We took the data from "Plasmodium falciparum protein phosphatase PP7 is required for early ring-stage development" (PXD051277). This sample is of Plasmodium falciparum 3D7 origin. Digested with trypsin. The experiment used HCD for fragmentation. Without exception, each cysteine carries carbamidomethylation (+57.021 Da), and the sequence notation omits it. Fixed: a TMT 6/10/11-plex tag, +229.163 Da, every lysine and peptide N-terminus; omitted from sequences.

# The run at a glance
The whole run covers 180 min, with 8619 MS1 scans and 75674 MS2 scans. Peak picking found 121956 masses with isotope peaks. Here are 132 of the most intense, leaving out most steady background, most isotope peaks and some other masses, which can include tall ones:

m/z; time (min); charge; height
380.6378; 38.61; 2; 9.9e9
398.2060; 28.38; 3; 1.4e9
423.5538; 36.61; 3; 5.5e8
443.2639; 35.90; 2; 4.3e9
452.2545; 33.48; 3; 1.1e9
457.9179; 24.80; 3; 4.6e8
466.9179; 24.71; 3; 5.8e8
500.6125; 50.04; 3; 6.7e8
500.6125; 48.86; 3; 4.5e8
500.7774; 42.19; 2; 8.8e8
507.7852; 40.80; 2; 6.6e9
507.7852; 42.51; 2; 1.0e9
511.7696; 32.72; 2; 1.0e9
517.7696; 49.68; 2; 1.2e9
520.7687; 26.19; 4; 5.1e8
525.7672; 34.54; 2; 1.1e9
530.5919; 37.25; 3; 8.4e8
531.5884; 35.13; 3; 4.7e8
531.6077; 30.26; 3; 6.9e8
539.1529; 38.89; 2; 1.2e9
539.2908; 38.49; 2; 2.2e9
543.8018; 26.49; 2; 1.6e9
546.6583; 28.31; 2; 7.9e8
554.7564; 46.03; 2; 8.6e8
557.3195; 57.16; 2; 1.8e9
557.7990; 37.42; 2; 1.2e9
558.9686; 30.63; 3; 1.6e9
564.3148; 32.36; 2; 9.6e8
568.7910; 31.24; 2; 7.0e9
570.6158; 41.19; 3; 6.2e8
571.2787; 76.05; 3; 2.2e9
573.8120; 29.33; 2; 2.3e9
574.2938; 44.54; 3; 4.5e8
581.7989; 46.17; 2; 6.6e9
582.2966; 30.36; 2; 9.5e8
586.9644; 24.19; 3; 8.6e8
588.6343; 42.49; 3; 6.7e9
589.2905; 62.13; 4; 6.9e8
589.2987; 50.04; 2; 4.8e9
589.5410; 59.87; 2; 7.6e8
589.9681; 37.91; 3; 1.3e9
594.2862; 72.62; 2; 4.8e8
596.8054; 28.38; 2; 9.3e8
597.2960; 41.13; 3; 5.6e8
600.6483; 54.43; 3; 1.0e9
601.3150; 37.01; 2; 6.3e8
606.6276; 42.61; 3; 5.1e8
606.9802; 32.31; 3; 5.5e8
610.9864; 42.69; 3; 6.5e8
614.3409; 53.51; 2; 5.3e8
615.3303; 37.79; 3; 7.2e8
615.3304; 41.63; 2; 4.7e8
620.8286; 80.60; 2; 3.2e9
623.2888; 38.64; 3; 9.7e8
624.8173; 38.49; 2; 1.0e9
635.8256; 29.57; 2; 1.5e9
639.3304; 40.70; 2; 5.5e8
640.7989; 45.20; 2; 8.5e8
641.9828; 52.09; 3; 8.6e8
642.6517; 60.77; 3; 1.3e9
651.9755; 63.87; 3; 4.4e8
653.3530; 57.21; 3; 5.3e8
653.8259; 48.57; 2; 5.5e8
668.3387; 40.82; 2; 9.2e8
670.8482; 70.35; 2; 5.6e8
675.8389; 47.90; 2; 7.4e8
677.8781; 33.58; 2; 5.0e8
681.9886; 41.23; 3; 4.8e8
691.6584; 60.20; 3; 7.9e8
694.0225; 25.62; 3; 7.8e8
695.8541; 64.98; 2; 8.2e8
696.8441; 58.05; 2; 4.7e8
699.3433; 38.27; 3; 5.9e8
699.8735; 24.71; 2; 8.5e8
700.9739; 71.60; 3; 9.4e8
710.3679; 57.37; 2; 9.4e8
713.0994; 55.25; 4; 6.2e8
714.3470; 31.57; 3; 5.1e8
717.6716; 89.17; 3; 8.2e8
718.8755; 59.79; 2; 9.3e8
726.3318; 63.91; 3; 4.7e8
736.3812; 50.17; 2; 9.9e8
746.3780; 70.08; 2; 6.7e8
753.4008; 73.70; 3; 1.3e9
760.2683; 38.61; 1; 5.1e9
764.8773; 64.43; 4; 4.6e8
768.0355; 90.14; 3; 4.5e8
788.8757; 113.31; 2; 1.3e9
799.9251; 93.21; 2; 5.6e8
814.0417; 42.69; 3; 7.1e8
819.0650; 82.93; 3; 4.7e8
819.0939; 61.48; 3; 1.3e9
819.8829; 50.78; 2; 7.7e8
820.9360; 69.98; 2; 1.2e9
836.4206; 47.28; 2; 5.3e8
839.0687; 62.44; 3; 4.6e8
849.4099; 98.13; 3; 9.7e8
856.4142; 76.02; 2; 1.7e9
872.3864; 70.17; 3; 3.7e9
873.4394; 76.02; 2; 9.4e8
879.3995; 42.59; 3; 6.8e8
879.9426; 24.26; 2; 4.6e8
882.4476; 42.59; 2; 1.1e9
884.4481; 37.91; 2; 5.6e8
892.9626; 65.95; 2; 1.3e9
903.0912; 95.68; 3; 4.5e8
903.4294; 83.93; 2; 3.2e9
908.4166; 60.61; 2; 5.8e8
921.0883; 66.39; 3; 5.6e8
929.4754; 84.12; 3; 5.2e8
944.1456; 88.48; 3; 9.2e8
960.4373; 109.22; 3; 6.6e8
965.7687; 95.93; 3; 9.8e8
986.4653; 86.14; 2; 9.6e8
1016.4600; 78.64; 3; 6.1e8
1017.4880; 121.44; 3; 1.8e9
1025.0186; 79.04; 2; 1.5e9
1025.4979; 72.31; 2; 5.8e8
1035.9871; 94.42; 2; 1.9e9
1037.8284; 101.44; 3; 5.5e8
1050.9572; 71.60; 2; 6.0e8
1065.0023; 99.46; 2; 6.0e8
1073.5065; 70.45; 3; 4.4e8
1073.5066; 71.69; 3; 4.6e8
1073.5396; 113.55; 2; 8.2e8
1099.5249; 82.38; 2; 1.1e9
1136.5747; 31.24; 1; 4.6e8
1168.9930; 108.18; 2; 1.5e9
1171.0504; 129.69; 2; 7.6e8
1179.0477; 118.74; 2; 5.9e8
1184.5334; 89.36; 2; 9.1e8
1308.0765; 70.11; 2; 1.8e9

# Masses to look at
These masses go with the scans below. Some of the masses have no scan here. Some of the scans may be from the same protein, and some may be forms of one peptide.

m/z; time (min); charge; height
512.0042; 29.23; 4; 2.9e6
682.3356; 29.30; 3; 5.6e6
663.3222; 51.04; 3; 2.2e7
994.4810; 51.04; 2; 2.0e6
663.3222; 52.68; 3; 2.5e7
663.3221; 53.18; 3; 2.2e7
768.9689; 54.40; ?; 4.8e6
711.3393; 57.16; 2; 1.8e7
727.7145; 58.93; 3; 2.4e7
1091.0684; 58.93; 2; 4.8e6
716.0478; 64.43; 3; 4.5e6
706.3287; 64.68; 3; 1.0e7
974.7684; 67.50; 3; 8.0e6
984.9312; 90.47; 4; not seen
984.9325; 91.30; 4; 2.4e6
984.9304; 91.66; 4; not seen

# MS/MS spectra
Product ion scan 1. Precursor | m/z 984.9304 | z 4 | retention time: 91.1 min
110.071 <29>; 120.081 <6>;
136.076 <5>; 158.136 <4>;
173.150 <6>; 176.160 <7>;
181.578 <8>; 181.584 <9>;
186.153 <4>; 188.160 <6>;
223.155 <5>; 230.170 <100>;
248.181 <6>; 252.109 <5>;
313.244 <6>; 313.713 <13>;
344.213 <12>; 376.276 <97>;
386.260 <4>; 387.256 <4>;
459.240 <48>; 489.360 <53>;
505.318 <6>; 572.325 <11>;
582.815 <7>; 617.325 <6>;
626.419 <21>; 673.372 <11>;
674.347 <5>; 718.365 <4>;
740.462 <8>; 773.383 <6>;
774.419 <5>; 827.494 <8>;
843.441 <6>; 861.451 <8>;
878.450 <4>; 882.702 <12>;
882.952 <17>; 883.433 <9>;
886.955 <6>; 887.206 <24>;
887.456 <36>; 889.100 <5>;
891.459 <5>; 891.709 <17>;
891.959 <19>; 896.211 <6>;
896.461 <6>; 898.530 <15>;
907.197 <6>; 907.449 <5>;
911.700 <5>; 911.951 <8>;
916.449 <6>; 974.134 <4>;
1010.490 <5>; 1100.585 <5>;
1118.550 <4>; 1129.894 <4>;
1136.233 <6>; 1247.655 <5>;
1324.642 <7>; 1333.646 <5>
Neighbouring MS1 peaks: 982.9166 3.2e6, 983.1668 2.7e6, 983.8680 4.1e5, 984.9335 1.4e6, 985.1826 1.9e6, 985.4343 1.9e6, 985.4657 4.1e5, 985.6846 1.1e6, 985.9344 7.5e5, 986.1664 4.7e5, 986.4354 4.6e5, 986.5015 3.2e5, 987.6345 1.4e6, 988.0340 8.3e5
ID: NDITTSFRS(ph)NS(ph)EKS(ph)S(ph)QEFSDASNHIK
Probability: 90%
Fragment annotation: 110.071: Imm-H | 120.081: Imm-F | 230.170: intact tag | 252.109: internal NH | 313.713: y3++ | 344.213: b1 | 376.276: y1 | 459.240: b2 | 489.360: y2 | 572.325: b3 | 582.815: b8++ | 617.325: b9-H3PO4++ | 626.419: y3 | 673.372: b4 | 674.347: b10-H3PO4++ | 740.462: y4 | 774.419: b5 | 827.494: y5 | 843.441: b6-H2O | 861.451: b6 | 898.530: y6 | 1100.585: y8 | 1247.655: y9

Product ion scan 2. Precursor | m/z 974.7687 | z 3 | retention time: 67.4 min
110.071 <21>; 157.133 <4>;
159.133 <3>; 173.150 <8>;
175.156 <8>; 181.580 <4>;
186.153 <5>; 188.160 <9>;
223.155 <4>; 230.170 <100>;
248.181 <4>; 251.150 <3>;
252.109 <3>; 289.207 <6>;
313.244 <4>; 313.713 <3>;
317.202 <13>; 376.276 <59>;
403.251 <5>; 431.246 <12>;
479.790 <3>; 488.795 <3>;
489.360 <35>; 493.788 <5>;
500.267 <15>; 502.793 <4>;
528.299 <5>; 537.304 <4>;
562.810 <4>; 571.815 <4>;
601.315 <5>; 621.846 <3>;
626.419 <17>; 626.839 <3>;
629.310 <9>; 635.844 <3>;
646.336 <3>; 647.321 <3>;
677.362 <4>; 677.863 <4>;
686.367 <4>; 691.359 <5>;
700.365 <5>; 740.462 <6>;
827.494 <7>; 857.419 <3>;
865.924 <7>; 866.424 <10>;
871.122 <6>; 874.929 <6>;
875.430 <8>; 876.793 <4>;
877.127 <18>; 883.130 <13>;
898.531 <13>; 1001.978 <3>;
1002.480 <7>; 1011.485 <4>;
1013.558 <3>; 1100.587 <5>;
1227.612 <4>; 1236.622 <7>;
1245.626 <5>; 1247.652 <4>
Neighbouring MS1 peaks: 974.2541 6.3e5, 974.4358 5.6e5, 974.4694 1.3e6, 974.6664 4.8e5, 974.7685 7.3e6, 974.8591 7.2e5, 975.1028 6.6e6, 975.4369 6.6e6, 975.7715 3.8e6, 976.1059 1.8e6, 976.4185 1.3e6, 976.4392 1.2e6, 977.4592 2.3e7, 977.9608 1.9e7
ID: no reliable match

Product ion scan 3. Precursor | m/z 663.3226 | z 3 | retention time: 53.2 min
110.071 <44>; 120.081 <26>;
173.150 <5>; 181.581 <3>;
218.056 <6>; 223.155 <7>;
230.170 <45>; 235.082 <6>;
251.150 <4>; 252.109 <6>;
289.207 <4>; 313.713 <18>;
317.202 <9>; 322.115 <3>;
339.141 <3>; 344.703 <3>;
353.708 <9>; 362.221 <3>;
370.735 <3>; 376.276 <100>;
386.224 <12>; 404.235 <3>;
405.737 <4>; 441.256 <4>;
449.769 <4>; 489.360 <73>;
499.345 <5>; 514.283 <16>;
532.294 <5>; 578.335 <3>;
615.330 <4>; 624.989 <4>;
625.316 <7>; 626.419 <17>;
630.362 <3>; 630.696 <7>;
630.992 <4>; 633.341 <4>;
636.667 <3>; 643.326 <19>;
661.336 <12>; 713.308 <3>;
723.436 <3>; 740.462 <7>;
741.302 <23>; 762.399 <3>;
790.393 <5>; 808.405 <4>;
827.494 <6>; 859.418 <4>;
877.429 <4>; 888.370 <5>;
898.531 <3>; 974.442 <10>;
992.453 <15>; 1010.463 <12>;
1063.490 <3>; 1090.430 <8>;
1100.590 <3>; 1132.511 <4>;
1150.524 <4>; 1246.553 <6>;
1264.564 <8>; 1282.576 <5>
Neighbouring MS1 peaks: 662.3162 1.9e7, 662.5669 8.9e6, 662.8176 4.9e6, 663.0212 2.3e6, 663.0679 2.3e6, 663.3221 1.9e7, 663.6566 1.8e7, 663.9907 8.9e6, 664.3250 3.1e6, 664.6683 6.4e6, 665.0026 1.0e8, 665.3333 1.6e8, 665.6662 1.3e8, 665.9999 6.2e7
Compared with scan 1, this peptide measures about 1948.75 Da lighter. Recurring here: that scan's y1, y2, y3, y3++, y4, y5, y6 and y8.
ID: SS(ph)QEFSDASNHIK
Probability: 55%
Lower-ranked matches: SSQEFS(ph)DASNHIK - 45%
The doubt is over which residue is modified.
Fragment annotation (top candidate): 110.071: Imm-H | 120.081: Imm-F | 223.155: internal HI-CO | 230.170: intact tag | 251.150: internal HI | 252.109: internal NH | 289.207: a1 | 313.713: y3++ | 317.202: b1 | 339.141: internal SNH | 362.221: y4-NH3++ | 370.735: y4++ | 376.276: y1 | 386.224: b2-H3PO4 | 405.737: y5-NH3++ | 441.256: y6-NH3++ | 449.769: y6++ | 489.360: y2 | 514.283: b3-H3PO4 | 615.330: y9-H2O++ | 626.419: y3 | 643.326: b4-H3PO4 | 713.308: a4 | 723.436: y4-NH3 | 740.462: y4 | 741.302: b4 | 790.393: b5-H3PO4 | 827.494: y5 | 877.429: b6-H3PO4 | 888.370: b5 | 898.531: y6 | 992.453: b7-H3PO4 | 1063.490: b8-H3PO4 | 1090.430: b7 | 1100.590: y8 | 1150.524: b9-H3PO4 | 1264.564: b10-H3PO4

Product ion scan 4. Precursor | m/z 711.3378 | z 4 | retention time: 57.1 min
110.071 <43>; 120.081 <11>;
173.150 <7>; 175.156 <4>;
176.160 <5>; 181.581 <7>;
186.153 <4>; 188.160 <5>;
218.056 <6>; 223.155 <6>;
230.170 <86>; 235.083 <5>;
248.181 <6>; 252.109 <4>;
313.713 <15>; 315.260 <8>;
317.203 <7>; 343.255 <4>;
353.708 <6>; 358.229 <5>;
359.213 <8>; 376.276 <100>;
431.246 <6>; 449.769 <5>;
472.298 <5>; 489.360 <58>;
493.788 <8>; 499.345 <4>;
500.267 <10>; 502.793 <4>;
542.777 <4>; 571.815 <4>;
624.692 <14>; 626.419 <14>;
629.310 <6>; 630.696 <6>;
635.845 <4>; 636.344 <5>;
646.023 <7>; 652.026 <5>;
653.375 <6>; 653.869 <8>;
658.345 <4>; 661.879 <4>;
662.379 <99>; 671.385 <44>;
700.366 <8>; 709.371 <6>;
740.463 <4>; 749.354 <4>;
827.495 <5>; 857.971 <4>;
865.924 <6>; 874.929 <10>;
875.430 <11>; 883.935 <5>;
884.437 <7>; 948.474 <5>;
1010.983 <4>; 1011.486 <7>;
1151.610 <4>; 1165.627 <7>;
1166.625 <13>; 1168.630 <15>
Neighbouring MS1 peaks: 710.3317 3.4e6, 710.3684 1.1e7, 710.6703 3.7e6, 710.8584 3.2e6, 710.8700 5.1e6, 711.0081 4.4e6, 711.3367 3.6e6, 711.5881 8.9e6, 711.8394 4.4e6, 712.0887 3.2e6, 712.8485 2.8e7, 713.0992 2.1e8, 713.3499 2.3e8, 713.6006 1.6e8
ID: SNS(ph)EKSSQEFS(ph)DASNHIK
Probability: 40%
Lower-ranked matches: SNS(ph)EKSS(ph)QEFSDASNHIK - 30%; SNS(ph)EKS(ph)SQEFSDASNHIK - 25%
The doubt is over which residue is modified.
Fragment annotation (top candidate): 110.071: Imm-H | 120.081: Imm-F | 230.170: intact tag | 313.713: y3++ | 317.203: b1 | 376.276: y1 | 431.246: b2 | 449.769: y6++ | 489.360: y2 | 493.788: b5-H3PO4++ | 500.267: b3-H3PO4 | 542.777: b5++ | 626.419: y3 | 629.310: b4-H3PO4 | 709.371: b9-H3PO4++ | 740.463: y4 | 749.354: b9-H2O++ | 827.495: y5

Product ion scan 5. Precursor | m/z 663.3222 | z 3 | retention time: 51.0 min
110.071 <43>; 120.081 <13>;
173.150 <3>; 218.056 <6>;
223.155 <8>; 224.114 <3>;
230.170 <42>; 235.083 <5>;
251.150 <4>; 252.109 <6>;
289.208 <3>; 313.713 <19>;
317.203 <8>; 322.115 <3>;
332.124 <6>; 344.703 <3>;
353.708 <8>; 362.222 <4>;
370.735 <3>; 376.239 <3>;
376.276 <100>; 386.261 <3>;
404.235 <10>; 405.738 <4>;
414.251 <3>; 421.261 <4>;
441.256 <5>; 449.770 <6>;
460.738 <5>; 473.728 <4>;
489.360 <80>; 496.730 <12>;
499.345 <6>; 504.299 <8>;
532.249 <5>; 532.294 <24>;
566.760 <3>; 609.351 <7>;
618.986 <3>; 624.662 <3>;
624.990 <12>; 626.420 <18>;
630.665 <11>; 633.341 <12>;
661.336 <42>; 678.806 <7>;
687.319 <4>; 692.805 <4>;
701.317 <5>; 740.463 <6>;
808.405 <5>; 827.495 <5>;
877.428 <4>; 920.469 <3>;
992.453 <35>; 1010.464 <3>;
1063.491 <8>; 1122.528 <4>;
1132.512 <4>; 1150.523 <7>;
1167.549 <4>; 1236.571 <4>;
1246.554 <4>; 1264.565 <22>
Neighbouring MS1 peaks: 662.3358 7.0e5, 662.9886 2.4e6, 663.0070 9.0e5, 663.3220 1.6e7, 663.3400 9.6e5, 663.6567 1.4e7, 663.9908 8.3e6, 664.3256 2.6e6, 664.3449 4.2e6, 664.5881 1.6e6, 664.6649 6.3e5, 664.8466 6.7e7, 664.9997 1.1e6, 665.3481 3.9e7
Compared with scan 1, this peptide measures about 1948.75 Da lighter. The peaks in common include scan 1's y1, y2, y3, y3++, y4 and y5.
ID: SSQEFS(ph)DASNHIK
Probability: 99%
Fragment annotation: 110.071: Imm-H | 120.081: Imm-F | 223.155: internal HI-CO | 224.114: internal NH-CO | 230.170: intact tag | 251.150: internal HI | 252.109: internal NH | 289.208: a1 | 313.713: y3++ | 317.203: b1 | 362.222: y4-NH3++ | 370.735: y4++ | 376.239: a2 | 376.276: y1 | 404.235: b2 | 405.738: y5-NH3++ | 414.251: y5++ | 441.256: y6-NH3++ | 449.770: y6++ | 489.360: y2 | 504.299: a3 | 532.294: b3 | 626.420: y3 | 630.665: p-H3PO4+++ | 633.341: a4 | 661.336: b4 | 701.317: b11-H3PO4++ | 740.463: y4 | 808.405: b5 | 827.495: y5 | 877.428: b6-H3PO4 | 992.453: b7-H3PO4 | 1063.491: b8-H3PO4 | 1150.523: b9-H3PO4 | 1264.565: b10-H3PO4

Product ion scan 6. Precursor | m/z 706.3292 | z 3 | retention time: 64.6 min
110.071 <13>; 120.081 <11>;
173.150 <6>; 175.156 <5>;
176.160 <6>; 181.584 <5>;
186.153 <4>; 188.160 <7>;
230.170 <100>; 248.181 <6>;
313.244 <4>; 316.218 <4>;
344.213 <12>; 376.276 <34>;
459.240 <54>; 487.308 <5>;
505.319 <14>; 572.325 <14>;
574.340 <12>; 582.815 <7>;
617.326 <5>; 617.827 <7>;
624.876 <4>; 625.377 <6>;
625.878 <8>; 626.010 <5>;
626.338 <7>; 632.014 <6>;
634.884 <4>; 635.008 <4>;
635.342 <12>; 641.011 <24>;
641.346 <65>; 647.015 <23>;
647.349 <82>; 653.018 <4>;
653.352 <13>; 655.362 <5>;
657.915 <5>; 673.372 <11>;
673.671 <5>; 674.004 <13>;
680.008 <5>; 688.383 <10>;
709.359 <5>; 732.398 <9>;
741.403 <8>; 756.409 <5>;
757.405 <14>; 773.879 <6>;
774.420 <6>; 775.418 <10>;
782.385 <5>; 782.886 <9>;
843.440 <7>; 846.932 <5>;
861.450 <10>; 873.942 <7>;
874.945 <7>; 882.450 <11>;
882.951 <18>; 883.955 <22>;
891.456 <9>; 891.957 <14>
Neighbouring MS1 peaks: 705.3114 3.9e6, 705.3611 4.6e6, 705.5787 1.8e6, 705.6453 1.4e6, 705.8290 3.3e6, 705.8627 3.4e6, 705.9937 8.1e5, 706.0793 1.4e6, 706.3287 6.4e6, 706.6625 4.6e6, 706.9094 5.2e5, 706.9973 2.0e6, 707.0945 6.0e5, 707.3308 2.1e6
Relative to scan 1, the neutral mass is about 1819.73 Da lighter. Shared peaks include that scan's b1, b2, b3, b4, b5, b6, b8++ and y1.
ID: NDITTSFRS(ph)NS(ph)EK
Probability: 90%
Lower-ranked matches: NDITTS(ph)FRSNS(ph)EK - 10%
The doubt is over which residue is modified.
Fragment annotation (top candidate): 120.081: Imm-F | 230.170: intact tag | 316.218: a1 | 344.213: b1 | 376.276: y1 | 459.240: b2 | 487.308: y2-H2O | 505.319: y2 | 572.325: b3 | 574.340: y3-H3PO4 | 582.815: b8++ | 617.326: b9-H3PO4++ | 617.827: b9-H3PO4++ isotope | 655.362: b4-H2O | 673.372: b4 | 673.671: p-H3PO4+++ | 688.383: y4-H3PO4 | 756.409: b5-H2O | 774.420: b5 | 843.440: b6-H2O | 861.450: b6

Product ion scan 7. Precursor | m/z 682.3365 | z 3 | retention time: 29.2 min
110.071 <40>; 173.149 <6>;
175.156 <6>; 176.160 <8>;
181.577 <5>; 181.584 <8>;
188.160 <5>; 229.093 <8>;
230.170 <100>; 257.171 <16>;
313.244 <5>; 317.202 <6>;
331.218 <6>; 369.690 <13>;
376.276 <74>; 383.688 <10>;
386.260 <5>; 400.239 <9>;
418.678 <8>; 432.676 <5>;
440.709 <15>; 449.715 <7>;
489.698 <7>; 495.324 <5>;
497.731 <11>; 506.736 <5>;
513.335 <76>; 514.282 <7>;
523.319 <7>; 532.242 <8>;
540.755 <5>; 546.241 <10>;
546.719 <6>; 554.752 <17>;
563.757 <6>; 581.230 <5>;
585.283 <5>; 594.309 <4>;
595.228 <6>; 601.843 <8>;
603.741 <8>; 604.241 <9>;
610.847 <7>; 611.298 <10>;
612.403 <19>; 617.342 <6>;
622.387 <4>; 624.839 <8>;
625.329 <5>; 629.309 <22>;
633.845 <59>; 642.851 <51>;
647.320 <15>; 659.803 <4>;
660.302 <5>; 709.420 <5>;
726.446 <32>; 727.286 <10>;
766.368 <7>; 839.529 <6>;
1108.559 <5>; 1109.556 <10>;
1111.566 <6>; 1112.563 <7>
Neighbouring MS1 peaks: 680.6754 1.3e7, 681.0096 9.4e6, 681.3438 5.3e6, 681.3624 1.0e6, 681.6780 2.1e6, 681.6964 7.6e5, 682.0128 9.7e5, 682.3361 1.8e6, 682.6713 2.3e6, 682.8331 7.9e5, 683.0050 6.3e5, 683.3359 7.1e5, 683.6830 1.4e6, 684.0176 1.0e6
ID: TS(ph)NDHNNNINVHK
Probability: 90%
Lower-ranked matches: T(ph)SNDHNNNINVHK - 5%
The doubt is over which residue is modified.
Fragment annotation (top candidate): 110.071: Imm-H | 229.093: internal NN | 230.170: intact tag | 257.171: y2++ | 331.218: b1 | 376.276: y1 | 383.688: b5-H3PO4++ | 400.239: b2-H3PO4 | 432.676: b5++ | 440.709: b6-H3PO4++ | 489.698: b6++ | 495.324: y2-H2O | 497.731: b7-H3PO4++ | 513.335: y2 | 514.282: b3-H3PO4 | 546.719: b7++ | 554.752: b8-H3PO4++ | 595.228: b3-NH3 | 603.741: b8++ | 604.241: b8++ isotope | 611.298: b9-H3PO4++ | 612.403: y3 | 629.309: b4-H3PO4 | 709.420: y4-NH3 | 726.446: y4 | 727.286: b4 | 766.368: b5-H3PO4 | 839.529: y5

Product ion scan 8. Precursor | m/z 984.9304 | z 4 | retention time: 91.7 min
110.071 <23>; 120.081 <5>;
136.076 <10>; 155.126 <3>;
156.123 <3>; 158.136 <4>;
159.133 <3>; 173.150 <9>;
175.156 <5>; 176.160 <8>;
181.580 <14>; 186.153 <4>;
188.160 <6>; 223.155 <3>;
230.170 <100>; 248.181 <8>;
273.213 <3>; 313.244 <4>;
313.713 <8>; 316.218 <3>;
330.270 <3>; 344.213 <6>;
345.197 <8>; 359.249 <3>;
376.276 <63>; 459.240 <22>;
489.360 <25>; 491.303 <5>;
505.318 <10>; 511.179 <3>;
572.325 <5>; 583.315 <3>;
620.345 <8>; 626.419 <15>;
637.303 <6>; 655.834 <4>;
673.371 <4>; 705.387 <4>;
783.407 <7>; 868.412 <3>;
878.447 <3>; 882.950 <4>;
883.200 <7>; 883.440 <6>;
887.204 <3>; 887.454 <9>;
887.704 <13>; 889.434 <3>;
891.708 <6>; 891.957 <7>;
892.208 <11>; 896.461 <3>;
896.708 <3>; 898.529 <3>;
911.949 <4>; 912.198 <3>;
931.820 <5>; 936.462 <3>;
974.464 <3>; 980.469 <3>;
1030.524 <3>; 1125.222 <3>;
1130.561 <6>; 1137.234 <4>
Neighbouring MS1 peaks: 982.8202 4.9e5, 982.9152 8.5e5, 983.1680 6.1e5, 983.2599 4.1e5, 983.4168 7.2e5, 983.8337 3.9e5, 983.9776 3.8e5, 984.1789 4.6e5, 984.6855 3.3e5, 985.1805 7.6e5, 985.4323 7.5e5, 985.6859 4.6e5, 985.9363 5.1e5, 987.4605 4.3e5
ID: none found

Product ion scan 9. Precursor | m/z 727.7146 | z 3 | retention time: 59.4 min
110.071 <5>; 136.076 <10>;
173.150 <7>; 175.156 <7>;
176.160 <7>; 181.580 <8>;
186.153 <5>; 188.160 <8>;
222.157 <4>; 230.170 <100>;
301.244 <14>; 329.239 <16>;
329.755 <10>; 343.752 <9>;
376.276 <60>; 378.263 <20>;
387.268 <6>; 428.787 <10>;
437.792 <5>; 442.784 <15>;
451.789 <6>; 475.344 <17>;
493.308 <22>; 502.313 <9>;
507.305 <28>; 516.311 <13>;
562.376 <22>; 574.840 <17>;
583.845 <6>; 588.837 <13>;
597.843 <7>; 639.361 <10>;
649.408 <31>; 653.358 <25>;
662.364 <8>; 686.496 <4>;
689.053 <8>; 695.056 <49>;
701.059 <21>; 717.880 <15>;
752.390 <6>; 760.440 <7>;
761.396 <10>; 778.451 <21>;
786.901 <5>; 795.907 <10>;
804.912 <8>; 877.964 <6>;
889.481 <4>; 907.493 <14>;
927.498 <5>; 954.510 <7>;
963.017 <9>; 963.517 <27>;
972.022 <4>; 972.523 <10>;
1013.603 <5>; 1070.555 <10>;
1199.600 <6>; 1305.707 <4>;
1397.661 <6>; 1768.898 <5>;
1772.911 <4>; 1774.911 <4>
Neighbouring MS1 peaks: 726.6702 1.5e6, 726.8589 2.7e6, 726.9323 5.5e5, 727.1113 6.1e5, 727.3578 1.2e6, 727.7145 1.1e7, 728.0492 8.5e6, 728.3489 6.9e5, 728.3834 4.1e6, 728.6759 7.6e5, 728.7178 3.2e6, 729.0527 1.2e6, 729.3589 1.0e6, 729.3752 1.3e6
ID: VKS(ph)EEYEESSVK
Probability: 99%
Fragment annotation: 136.076: Imm-Y | 230.170: intact tag | 301.244: a1 | 329.239: b1 | 343.752: b2++ | 376.276: y1 | 378.263: b3-H3PO4++ | 442.784: b4-H3PO4++ | 475.344: y2 | 507.305: b5-H3PO4++ | 562.376: y3 | 588.837: b6-H3PO4++ | 649.408: y4 | 653.358: b7-H3PO4++ | 686.496: b2 | 695.056: p-H3PO4+++ | 717.880: b8-H3PO4++ | 760.440: y5-H2O | 761.396: b9-H3PO4++ | 778.451: y5 | 804.912: b10-H3PO4++ | 877.964: y11-H3PO4++ | 889.481: y6-H2O | 907.493: y6 | 1013.603: b5-H3PO4 | 1070.555: y7 | 1199.600: y8 | 1305.707: b7-H3PO4 | 1397.661: y10-H3PO4

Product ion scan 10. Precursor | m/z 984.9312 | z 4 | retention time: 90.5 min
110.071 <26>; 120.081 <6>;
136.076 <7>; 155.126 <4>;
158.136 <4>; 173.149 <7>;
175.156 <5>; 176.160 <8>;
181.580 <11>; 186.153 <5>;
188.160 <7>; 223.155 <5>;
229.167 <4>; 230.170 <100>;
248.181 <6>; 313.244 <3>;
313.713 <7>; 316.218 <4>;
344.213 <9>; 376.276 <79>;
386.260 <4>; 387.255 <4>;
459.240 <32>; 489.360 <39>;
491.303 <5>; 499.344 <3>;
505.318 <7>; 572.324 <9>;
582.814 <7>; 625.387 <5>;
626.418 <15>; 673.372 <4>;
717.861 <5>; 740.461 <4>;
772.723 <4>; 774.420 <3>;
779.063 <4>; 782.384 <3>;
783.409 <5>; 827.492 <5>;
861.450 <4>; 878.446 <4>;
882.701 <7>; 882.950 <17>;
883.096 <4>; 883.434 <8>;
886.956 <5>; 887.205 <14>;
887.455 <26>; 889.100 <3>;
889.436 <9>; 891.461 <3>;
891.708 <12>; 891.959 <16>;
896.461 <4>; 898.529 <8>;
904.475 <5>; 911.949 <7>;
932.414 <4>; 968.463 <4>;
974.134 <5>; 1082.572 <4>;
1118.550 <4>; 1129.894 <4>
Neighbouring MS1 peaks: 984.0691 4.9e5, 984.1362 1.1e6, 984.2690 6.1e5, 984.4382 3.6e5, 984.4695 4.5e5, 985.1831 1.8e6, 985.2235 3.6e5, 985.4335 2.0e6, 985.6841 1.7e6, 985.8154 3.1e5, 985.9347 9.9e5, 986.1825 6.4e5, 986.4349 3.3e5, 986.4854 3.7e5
Same precursor as scan 1. A modification may sit on another residue here, which would move the fragments between the two sites. Shared peaks include scan 1's b8++, y1, y2, y3, y3++, y4, y5 and y6.
ID: NDITTSFRSNS(ph)EKS(ph)S(ph)QEFS(ph)DASNHIK
Probability: 55%
Lower-ranked matches: NDITTSFRS(ph)NSEKS(ph)S(ph)QEFS(ph)DASNHIK - 35%
The doubt is over which residue is modified.
Fragment annotation (top candidate): 110.071: Imm-H | 120.081: Imm-F | 230.170: intact tag | 313.713: y3++ | 316.218: a1 | 344.213: b1 | 376.276: y1 | 459.240: b2 | 489.360: y2 | 572.324: b3 | 582.814: b8++ | 626.418: y3 | 673.372: b4 | 717.861: b11-H3PO4++ | 740.461: y4 | 774.420: b5 | 782.384: b12-H3PO4++ | 827.492: y5 | 861.450: b6 | 898.529: y6 | 1082.572: y8-H3PO4

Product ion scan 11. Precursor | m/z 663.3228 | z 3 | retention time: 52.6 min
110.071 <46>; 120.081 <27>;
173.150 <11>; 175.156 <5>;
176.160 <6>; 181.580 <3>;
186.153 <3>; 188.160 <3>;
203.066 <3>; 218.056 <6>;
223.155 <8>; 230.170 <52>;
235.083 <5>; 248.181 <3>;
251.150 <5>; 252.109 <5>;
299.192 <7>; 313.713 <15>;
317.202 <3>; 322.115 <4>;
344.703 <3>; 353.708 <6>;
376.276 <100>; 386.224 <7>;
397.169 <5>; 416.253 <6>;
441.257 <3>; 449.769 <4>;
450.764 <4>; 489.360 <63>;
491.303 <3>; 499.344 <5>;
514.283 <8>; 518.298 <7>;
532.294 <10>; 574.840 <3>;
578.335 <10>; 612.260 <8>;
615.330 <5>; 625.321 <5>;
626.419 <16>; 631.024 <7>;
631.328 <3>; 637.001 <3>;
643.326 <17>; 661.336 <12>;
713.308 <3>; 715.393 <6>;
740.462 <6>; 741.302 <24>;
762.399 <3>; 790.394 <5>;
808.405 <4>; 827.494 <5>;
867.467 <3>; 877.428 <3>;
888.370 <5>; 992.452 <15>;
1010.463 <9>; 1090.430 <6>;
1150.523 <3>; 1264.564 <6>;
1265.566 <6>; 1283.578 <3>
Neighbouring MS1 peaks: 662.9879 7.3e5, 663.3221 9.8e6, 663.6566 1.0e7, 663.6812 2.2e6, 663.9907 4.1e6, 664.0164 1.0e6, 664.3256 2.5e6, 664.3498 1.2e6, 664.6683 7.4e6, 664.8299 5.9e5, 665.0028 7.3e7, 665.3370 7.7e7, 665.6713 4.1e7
The same precursor as scan 5, but 2 min later. A modification may sit on another residue here, which would move the fragments between the two sites. Shared peaks include that scan's y1, y2, y3, y3++, y4, y5 and y6++.
ID: S(ph)SQEFSDASNHIK
Probability: 65%
Lower-ranked matches: SS(ph)QEFSDASNHIK - 30%
The doubt is over which residue is modified.
Fragment annotation (top candidate): 110.071: Imm-H | 120.081: Imm-F | 203.066: internal SD | 223.155: internal HI-CO | 230.170: intact tag | 251.150: internal HI | 252.109: internal NH | 313.713: y3++ | 376.276: y1 | 386.224: b2-H3PO4 | 397.169: b1 | 441.257: y6-NH3++ | 449.769: y6++ | 489.360: y2 | 514.283: b3-H3PO4 | 612.260: b3 | 615.330: y9-H2O++ | 626.419: y3 | 643.326: b4-H3PO4 | 713.308: a4 | 740.462: y4 | 741.302: b4 | 790.394: b5-H3PO4 | 827.494: y5 | 877.428: b6-H3PO4 | 888.370: b5 | 992.452: b7-H3PO4 | 1090.430: b7 | 1150.523: b9-H3PO4 | 1264.564: b10-H3PO4 | 1265.566: b10-H3PO4 isotope

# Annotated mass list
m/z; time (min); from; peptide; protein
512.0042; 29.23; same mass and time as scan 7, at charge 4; TS(ph)NDHNNNINVHK (site uncertain); Multidrug resistance protein 2 (Q8IKZ6)
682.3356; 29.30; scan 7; TS(ph)NDHNNNINVHK (site uncertain); Multidrug resistance protein 2 (Q8IKZ6)
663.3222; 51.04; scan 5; SSQEFS(ph)DASNHIK; Multidrug resistance protein 2 (Q8IKZ6)
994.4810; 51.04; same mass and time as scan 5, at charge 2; SSQEFS(ph)DASNHIK; Multidrug resistance protein 2 (Q8IKZ6)
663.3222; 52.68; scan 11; S(ph)SQEFSDASNHIK (site uncertain); Multidrug resistance protein 2 (Q8IKZ6)
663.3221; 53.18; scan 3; SS(ph)QEFSDASNHIK (site uncertain); Multidrug resistance protein 2 (Q8IKZ6)
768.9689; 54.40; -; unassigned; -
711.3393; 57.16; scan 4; SNS(ph)EKSSQEFS(ph)DASNHIK (site uncertain); Multidrug resistance protein 2 (Q8IKZ6)
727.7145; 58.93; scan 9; VKS(ph)EEYEESSVK; RING-type domain-containing protein (B9ZSI0)
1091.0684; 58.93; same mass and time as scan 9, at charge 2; VKS(ph)EEYEESSVK; RING-type domain-containing protein (B9ZSI0)
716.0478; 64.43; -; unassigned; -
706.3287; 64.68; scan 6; NDITTSFRS(ph)NS(ph)EK (site uncertain); Multidrug resistance protein 2 (Q8IKZ6)
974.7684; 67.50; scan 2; unassigned; -
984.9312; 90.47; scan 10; NDITTSFRSNS(ph)EKS(ph)S(ph)QEFS(ph)DASNHIK (site uncertain); Multidrug resistance protein 2 (Q8IKZ6)
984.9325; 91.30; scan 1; NDITTSFRS(ph)NS(ph)EKS(ph)S(ph)QEFSDASNHIK; Multidrug resistance protein 2 (Q8IKZ6)
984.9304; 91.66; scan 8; unassigned; -

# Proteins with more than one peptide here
- Scans 1, 3, 4, 5, 6, 7, 10 and 11: 5 peptides of Multidrug resistance protein 2 (PF3D7_1447900, Q8IKZ6). These scans cover residues 958-983 and 987-999 of its 1024 residues.